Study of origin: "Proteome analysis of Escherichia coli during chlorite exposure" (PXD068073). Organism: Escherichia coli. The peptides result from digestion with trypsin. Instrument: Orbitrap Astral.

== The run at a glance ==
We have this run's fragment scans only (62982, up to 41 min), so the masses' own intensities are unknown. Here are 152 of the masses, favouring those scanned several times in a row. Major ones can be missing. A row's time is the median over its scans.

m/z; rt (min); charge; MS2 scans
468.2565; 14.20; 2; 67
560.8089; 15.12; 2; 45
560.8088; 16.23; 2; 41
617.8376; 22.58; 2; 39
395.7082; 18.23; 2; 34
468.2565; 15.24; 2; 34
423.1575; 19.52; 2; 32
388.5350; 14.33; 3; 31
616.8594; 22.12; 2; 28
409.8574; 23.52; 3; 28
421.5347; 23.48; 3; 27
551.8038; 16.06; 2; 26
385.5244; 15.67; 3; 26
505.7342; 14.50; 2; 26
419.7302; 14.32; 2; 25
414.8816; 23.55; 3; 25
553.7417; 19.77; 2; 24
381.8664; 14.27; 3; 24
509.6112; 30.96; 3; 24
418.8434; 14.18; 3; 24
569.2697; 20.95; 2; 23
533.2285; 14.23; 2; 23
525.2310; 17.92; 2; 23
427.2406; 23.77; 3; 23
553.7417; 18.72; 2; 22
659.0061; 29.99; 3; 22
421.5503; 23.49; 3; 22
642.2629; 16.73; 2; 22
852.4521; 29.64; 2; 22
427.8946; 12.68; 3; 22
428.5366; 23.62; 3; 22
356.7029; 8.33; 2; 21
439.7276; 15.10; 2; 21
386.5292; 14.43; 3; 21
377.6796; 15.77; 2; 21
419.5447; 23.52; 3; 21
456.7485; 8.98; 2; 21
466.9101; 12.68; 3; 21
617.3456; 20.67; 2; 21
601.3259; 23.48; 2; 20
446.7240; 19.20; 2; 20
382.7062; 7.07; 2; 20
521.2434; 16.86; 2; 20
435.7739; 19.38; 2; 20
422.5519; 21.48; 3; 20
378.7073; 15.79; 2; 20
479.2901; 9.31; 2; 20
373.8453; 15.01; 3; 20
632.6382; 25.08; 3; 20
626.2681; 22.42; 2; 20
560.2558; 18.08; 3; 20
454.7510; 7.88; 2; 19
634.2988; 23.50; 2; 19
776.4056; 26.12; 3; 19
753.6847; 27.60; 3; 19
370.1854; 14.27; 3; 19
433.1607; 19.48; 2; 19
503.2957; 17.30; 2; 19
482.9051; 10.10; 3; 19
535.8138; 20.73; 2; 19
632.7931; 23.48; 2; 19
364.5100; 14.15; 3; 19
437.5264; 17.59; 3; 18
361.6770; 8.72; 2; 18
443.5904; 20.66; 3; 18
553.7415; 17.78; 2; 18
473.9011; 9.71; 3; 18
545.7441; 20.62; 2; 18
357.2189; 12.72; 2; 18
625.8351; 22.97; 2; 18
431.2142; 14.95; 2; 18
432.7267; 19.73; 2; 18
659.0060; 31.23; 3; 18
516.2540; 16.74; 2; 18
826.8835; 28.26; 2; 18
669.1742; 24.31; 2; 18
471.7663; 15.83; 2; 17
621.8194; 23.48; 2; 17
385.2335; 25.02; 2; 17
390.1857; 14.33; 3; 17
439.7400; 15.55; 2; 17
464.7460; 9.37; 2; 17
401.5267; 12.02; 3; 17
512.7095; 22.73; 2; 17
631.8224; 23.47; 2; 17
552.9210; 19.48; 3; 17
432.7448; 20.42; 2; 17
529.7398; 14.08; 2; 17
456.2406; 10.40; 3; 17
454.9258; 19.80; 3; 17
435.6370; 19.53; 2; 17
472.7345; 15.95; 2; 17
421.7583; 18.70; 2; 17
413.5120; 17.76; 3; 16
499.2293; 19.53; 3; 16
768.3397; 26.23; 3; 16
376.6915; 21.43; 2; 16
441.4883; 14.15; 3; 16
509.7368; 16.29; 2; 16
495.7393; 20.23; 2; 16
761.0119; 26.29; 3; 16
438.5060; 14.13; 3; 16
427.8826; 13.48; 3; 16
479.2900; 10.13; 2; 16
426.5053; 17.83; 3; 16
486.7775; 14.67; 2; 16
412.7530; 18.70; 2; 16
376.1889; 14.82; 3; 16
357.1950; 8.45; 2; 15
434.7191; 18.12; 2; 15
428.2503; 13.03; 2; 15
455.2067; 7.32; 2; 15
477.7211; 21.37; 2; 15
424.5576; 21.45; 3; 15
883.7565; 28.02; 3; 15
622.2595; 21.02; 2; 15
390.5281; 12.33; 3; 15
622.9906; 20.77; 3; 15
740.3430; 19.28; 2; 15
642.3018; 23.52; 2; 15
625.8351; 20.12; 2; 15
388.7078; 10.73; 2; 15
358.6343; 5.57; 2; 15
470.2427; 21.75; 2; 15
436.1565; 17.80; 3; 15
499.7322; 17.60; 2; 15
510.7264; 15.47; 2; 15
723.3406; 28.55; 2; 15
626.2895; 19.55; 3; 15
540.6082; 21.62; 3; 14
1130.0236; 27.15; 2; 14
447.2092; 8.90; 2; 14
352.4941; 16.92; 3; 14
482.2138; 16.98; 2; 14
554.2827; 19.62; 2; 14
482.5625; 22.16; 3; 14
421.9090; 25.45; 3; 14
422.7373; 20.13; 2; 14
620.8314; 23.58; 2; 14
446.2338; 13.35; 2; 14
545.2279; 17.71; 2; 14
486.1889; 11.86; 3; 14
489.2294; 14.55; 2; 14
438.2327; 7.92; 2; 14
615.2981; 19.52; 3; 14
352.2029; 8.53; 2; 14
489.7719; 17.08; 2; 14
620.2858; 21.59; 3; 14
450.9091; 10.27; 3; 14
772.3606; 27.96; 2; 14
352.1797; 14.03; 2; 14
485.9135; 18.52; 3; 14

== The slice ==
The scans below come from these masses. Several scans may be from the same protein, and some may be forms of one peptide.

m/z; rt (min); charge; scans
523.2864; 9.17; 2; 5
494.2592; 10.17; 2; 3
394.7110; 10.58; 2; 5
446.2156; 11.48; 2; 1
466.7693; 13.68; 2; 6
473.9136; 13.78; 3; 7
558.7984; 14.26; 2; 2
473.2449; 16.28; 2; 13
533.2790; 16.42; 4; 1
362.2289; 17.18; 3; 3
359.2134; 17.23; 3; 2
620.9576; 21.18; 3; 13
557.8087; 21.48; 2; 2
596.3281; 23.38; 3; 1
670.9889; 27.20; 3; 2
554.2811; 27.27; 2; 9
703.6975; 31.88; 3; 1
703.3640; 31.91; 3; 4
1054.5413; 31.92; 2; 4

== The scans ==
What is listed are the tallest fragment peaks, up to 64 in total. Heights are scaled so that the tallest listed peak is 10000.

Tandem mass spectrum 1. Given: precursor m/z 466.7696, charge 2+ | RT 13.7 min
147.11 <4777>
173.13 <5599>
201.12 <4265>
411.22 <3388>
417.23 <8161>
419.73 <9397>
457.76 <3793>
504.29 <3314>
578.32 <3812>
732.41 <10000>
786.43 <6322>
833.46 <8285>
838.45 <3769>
Best hit: VTFRPGQK - 0.98
From: Integration host factor subunit alpha (ihfA, P0A6X9)
Identified fragments:
ion	m/z
y1	147.11
y6	732.41
y7	833.46
y7^2	417.23
b2	201.12
b4	504.29
b7	786.43
a2	173.13
prec-H2O^2	457.76

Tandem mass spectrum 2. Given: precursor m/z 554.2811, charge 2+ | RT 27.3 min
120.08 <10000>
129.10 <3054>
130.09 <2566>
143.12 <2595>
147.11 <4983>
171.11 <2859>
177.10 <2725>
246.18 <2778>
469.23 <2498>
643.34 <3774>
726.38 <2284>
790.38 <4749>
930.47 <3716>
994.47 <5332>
Best hit: LGFM[+15.9949]SFYVK - 0.99
From: Dihydrolipoyllysine-residue succinyltransferase component of 2-oxoglutarate dehydrogenase complex (sucB, P0AFG7)
Identified fragments:
ion	m/z
y1	147.11
y2	246.18
y5	643.34
y6	790.38
y7^2	469.23
y8	994.47
b2	171.11
y1-H2O	129.10
y1-NH3	130.09
y6-CH4SO	726.38
y8-CH4SO	930.47
a2	143.12
imm. F	120.08

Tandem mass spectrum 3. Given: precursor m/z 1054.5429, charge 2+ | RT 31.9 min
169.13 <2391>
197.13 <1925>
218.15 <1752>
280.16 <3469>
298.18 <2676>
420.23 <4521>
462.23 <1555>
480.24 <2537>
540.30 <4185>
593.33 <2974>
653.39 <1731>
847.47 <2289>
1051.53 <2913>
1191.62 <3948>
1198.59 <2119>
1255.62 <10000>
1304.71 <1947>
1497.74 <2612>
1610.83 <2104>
Best hit: EAPVTLEIGFGM[+15.9949]GASLVAMAK - 0.90
From: tRNA (guanine-N(7)-)-methyltransferase (trmB, P0A8I6)
Identified fragments:
ion	m/z
y2	218.15
y4	420.23
y9	847.47
y11	1051.53
y12	1198.59
y13	1255.62
y15	1497.74
y16	1610.83
y13-CH4SO	1191.62
y14-CH4SO	1304.71
b5-H2O	480.24
b6-H2O	593.33
int PV-CO	169.13
int PV	197.13
int PVT-H2O	280.16
int PVT	298.18
int PVTLE	540.30
int PVTLEI	653.39

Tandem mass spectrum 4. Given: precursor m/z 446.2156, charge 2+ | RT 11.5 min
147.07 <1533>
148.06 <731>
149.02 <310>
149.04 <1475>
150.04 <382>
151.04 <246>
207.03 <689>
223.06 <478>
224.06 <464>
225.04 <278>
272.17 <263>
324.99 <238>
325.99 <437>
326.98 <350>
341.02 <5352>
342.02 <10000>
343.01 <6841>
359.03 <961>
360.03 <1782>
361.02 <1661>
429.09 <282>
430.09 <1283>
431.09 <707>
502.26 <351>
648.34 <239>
Best hit: M[+15.9949]EITEPR - 0.90
From: Exu regulon transcriptional regulator (exuR, P0ACL3)
Identified fragments:
ion	m/z
y2	272.17
y4	502.26

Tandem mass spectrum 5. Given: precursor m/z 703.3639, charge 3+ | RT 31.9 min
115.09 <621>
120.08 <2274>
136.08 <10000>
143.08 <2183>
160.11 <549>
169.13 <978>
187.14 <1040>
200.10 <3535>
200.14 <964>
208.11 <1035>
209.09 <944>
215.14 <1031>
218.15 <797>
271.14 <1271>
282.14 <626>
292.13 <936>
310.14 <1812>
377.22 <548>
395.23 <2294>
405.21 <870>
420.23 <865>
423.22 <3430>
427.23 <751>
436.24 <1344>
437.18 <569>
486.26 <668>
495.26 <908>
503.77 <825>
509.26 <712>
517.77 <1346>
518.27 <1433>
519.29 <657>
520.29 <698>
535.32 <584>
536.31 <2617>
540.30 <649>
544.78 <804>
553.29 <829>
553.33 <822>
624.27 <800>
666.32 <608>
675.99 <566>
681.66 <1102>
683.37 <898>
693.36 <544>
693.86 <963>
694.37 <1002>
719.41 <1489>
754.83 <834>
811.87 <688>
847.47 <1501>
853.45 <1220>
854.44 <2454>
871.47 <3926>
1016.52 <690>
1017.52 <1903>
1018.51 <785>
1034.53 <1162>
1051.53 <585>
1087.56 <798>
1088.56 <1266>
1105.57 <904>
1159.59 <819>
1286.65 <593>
Same neutral mass as scan 3, at another charge and at about the same time. Shared peaks include scan 3's y2, y4, y9 and y11.
Best hit: EAPVTLEIGFGM[+15.9949]GASLVAMAK - 0.90
From: tRNA (guanine-N(7)-)-methyltransferase (trmB, P0A8I6)
Identified fragments:
ion	m/z
y2	218.15
y4	420.23
y5	519.29
y7	719.41
y9	847.47
y11	1051.53
y2-H2O	200.14
imm. F	120.08

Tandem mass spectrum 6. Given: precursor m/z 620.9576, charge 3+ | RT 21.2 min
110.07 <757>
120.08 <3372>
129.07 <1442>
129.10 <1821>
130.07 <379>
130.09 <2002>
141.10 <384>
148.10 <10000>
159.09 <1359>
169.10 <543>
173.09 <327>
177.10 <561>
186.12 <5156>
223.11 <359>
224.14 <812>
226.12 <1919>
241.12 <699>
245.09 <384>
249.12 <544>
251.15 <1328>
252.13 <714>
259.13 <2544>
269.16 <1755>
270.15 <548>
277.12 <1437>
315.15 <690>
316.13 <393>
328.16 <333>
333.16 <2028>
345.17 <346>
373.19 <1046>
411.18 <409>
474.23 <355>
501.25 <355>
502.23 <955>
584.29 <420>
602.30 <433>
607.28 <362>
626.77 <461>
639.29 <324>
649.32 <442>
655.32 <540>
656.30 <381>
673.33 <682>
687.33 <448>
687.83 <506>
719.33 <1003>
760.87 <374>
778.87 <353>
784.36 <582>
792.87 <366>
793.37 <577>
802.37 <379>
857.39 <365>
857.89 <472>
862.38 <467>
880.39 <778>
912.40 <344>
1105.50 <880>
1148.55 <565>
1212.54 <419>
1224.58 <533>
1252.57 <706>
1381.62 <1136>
Best hit: MANPEQLEEQREETR at M+1 - 0.45
From: Regulator of ribonuclease activity B (rraB, P0AF91), if the peptide is right
Identified fragments:
ion	m/z
y7^2	474.23
b7	784.36
b13^2	792.87
y5-NH3	673.33
b12-H2O^2	719.33
b13^2 M+1	793.37

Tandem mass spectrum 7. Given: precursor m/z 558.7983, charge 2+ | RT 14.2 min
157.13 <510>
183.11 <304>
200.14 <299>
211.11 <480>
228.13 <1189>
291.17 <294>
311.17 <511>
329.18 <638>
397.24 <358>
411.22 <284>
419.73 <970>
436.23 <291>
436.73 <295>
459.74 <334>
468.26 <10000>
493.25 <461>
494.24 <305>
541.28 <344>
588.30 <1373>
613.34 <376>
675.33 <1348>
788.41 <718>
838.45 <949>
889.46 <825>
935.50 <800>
Best hit: LNTLSPAEGSK - 0.99
From: Large ribosomal subunit protein uL15 (rplO, P02413)
Identified fragments:
ion	m/z
y3	291.17
y6	588.30
y7	675.33
y8	788.41
y9	889.46
b2	228.13
b3	329.18
y9-H2O^2	436.23
y10-H2O^2	493.25
b2-NH3	211.11
b3-H2O	311.17
a2	200.14
y9-H2O^2 M+1	436.73

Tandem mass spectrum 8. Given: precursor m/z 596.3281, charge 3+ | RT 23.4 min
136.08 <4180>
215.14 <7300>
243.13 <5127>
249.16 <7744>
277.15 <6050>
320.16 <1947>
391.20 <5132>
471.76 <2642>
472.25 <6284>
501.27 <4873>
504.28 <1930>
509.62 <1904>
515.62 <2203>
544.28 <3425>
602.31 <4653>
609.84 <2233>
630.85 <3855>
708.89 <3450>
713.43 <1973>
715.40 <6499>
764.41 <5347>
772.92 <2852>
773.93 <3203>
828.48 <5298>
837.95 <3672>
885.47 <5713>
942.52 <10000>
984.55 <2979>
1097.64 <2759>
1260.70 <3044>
Best hit: IEQGVYLVGDKLPAER - 0.99
From: Exu regulon transcriptional regulator (exuR, P0ACL3)
Identified fragments:
ion	m/z
y4	472.25
y6	713.43
y8	885.47
y9	984.55
y10	1097.64
y11	1260.70
y11^2	630.85
y13^2	708.89
y14^2	772.92
y14^3	515.62
b2	243.13
y14-NH3^2	764.41
a2	215.14
int YL-CO	249.16
int YL	277.15
int GVY	320.16
imm. Y	136.08

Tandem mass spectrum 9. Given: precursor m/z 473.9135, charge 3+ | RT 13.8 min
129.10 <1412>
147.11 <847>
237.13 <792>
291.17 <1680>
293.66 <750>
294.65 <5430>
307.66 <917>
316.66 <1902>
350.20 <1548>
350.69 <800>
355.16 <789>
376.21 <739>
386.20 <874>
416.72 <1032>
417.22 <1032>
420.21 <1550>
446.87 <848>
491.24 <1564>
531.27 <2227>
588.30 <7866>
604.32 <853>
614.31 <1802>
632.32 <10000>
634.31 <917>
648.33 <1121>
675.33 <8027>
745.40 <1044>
Compared with scan 7, the neutral mass is about 303.14 Da heavier. Shared peaks include scan 7's y3, y6 and y7. Moved by the same mass: scan 7's b2 to 531.27 (b4 here), b3 to 632.32 (b5 here).
Best hit: M[+15.9949]RLNTLSPAEGSK - 0.99
From: Large ribosomal subunit protein uL15 (rplO, P02413)
Identified fragments:
ion	m/z
y1	147.11
y3	291.17
y4	420.21
y5	491.24
y6	588.30
y6^2	294.65
y7	675.33
b3	417.22
b4	531.27
b5	632.32
b5^2	316.66
b6	745.40
b7^2	416.72
y1-H2O	129.10
y8-NH3^2	386.20
b5-H2O	614.31
b5-H2O^2	307.66
a5	604.32
int PAEG	355.16

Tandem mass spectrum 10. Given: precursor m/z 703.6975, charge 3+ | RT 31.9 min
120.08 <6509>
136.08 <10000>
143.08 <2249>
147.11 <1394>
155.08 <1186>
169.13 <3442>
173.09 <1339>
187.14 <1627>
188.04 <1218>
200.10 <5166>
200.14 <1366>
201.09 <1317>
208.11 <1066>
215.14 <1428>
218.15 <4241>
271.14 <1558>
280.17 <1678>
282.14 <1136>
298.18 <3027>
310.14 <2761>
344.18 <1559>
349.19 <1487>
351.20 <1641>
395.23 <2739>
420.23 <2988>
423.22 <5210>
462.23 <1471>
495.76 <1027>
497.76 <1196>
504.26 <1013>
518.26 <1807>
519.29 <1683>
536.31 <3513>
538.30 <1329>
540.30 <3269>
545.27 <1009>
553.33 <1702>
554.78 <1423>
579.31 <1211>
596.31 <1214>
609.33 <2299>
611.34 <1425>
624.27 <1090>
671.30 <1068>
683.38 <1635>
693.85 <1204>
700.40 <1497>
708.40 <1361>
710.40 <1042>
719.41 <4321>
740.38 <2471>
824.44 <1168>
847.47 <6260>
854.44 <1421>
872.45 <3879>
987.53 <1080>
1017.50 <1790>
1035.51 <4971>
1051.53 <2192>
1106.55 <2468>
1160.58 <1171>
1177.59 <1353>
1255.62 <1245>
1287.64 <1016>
Best hit: EAPVTLEIGFGM[+15.9949]GASLVAMAK at M+1 - 0.99
From: tRNA (guanine-N(7)-)-methyltransferase (trmB, P0A8I6)
Identified fragments:
ion	m/z
y1	147.11
y2	218.15
y3	349.19
y4	420.23
y5	519.29
y7	719.41
y9	847.47
y10^2	497.76
y11	1051.53
y13	1255.62
b2	201.09
b6	611.34
b7	740.38
y2-H2O	200.14
y7-H2O^2	351.20
y11-CH4SO	987.53
a2	173.09
int PVT-H2O	280.17
int PVT	298.18
int TLE	344.18
int PVTLE	540.30
imm. F	120.08

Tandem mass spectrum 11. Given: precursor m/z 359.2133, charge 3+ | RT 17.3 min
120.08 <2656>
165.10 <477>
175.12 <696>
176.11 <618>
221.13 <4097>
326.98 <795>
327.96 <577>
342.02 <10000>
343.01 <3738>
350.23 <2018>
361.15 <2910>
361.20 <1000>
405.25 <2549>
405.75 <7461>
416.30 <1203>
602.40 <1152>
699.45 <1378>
Best hit: TFQPSVLKR - 0.99
From: Large ribosomal subunit protein bL34 (rpmH, P0A7P7)
Identified fragments:
ion	m/z
y1	175.12
y3	416.30
y5	602.40
y6	699.45
y6^2	350.23
y7-H2O^2	405.25
y7-NH3^2	405.75
a2	221.13
imm. F	120.08

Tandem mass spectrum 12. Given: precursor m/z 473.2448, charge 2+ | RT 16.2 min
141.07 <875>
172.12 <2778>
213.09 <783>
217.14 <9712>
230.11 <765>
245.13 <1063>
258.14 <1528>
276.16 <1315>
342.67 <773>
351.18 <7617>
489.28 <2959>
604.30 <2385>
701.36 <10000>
Best hit: MIPDNSLR - 0.90
From: tRNA (guanine-N(7)-)-methyltransferase (trmB, P0A8I6)
Identified fragments:
ion	m/z
y4	489.28
y5	604.30
y6	701.36
y6^2	351.18
b2	245.13
y6-NH3^2	342.67
a2	217.14
int PD	213.09

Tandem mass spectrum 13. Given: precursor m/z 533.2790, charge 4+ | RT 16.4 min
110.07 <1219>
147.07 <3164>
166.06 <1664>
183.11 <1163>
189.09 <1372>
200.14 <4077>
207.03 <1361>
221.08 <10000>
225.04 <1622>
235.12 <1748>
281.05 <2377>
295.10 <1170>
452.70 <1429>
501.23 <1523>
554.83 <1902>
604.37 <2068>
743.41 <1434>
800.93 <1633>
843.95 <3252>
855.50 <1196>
Best hit: NLSESNDYVPRPASRPVTK - 0.90
From: tRNA (guanine-N(7)-)-methyltransferase (trmB, P0A8I6)
Identified fragments:
ion	m/z
y8	855.50
y10^2	554.83
y11^2	604.37
y13^2	743.41
y15^2	843.95
a2	200.14

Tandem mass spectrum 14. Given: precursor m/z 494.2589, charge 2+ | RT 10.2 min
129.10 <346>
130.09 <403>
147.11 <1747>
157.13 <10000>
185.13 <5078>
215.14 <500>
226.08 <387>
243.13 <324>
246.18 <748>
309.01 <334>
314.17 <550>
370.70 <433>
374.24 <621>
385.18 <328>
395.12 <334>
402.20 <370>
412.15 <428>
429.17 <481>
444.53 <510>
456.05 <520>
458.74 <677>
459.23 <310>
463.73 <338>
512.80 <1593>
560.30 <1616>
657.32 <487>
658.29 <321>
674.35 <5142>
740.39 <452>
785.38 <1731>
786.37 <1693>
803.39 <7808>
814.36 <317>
Best hit: ALENGEQVK - 0.99
From: Integration host factor subunit alpha (ihfA, P0A6X9)
Identified fragments:
ion	m/z
y1	147.11
y2	246.18
y3	374.24
y5	560.30
y6	674.35
y7	803.39
y7^2	402.20
y8^2	458.74
b2	185.13
b3	314.17
y1-H2O	129.10
y1-NH3	130.09
y6-NH3	657.32
y7-H2O	785.38
y7-NH3	786.37
a2	157.13
int LE-CO	215.14
int LE	243.13
int NGEQ	429.17

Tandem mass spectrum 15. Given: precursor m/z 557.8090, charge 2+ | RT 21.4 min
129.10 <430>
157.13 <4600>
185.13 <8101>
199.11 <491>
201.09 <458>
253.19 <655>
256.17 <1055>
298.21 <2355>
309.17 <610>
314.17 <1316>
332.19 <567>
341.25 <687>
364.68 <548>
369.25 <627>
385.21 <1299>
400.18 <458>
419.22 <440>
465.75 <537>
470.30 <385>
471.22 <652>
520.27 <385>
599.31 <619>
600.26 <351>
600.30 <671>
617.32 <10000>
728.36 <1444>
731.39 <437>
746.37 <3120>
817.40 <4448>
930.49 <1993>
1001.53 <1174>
Best hit: IALNIAGDAEK - 0.90
From: Selenocysteine-specific elongation factor (selB, P14081)
Identified fragments:
ion	m/z
y8	817.40
y9	930.49
y9^2	465.75
y10	1001.53
b2	185.13
b3	298.21
y1-H2O	129.10
a2	157.13
int AE	201.09

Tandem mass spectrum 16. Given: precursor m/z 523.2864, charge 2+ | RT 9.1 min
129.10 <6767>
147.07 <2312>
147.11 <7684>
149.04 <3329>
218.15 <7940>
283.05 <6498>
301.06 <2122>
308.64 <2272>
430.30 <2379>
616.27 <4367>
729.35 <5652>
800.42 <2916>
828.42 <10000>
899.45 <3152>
Best hit: TRDNEIVAK - 0.98
From: Large ribosomal subunit protein bL17 (rplQ, P0AG46)
Identified fragments:
ion	m/z
y1	147.11
y2	218.15
y4	430.30
b5	616.27
b5^2	308.64
b6	729.35
b7	828.42
b8	899.45
y1-H2O	129.10
a7	800.42

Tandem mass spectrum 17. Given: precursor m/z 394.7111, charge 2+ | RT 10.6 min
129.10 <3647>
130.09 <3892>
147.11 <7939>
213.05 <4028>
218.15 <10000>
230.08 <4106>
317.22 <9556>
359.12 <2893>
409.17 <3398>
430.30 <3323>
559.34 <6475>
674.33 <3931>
Relative to scan 16, the neutral mass is about 257.15 Da lighter. Recurring here: that scan's y1, y2 and y4. Moved by the same mass: that scan's b5 to 359.12 (b3 here).
Best hit: DNEIVAK - 0.99
From: Large ribosomal subunit protein bL17 (rplQ, P0AG46)
Identified fragments:
ion	m/z
y1	147.11
y2	218.15
y3	317.22
y4	430.30
y5	559.34
b2	230.08
b3	359.12
y1-H2O	129.10
y1-NH3	130.09
b2-NH3	213.05

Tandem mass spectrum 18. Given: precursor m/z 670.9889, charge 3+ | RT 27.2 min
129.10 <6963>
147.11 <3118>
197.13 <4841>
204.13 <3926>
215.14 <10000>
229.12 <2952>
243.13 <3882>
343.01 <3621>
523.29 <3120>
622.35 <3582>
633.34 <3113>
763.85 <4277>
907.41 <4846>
Best hit: EIELEDKFENMGAQMVK - 0.90
From: Chaperonin GroEL (groEL, P0A6F7)
Identified fragments:
ion	m/z
y1	147.11
y6	633.34
y13^2	763.85
b2	243.13
y1-H2O	129.10
a2	215.14

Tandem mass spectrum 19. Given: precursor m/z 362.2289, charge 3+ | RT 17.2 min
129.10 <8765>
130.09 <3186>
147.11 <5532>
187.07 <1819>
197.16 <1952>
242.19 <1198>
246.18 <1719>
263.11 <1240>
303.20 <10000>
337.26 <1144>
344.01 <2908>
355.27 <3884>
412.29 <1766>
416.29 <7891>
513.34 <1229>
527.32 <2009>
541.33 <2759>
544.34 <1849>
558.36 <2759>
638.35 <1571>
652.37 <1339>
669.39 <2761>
Best hit: KIIGEQLGVK - 0.99
From: Acyl carrier protein (acpP, P0A6B0)
Identified fragments:
ion	m/z
y1	147.11
y2	246.18
y3	303.20
y4	416.29
y5	544.34
b2	242.19
b3	355.27
b4	412.29
b5	541.33
b6	669.39
y1-H2O	129.10
y1-NH3	130.09
y5-NH3	527.32
b3-H2O	337.26
b6-NH3	652.37
a5	513.34
int GE	187.07

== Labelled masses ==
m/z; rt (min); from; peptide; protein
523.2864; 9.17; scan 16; TRDNEIVAK; rplQ
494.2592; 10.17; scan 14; ALENGEQVK; ihfA
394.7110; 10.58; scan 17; DNEIVAK; rplQ
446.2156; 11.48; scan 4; M[+15.9949]EITEPR; exuR
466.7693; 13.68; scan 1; VTFRPGQK; ihfA
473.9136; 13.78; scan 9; M[+15.9949]RLNTLSPAEGSK; rplO
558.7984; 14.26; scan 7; LNTLSPAEGSK; rplO
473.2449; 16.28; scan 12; MIPDNSLR; trmB
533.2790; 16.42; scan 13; NLSESNDYVPRPASRPVTK; trmB
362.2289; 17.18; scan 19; KIIGEQLGVK; acpP
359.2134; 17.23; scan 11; TFQPSVLKR; rpmH
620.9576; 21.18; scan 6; MANPEQLEEQREETR at M+1 (only a guess); rraB, if the peptide is right
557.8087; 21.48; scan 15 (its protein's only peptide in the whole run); IALNIAGDAEK; selB (rests on one peptide)
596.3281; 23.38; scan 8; IEQGVYLVGDKLPAER; exuR
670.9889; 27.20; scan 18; EIELEDKFENMGAQMVK; groEL
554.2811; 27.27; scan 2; LGFM[+15.9949]SFYVK; sucB
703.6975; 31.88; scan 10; EAPVTLEIGFGM[+15.9949]GASLVAMAK at M+1; trmB
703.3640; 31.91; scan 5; EAPVTLEIGFGM[+15.9949]GASLVAMAK; trmB
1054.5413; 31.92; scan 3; EAPVTLEIGFGM[+15.9949]GASLVAMAK; trmB

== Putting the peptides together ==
- Scans 1 and 14: 2 peptides of Integration host factor subunit alpha (ihfA, P0A6X9). These scans cover residues 37-45 and 79-86 of its 99 residues.
- Scans 3, 5, 10, 12 and 13: 3 peptides of tRNA (guanine-N(7)-)-methyltransferase (trmB, P0A8I6). These scans cover residues 63-83, 129-136 and 200-218 of its 239 residues.
- Scans 4 and 8: 2 peptides of Exu regulon transcriptional regulator (exuR, P0ACL3). These scans cover residues 1-7 and 21-36 of its 258 residues.
- Scans 7 and 9: 2 peptides of Large ribosomal subunit protein uL15 (rplO, P02413). These scans cover residues 1-13 of its 144 residues.
- Scans 16 and 17: 2 peptides of Large ribosomal subunit protein bL17 (rplQ, P0AG46). These scans cover residues 70-78 of its 127 residues.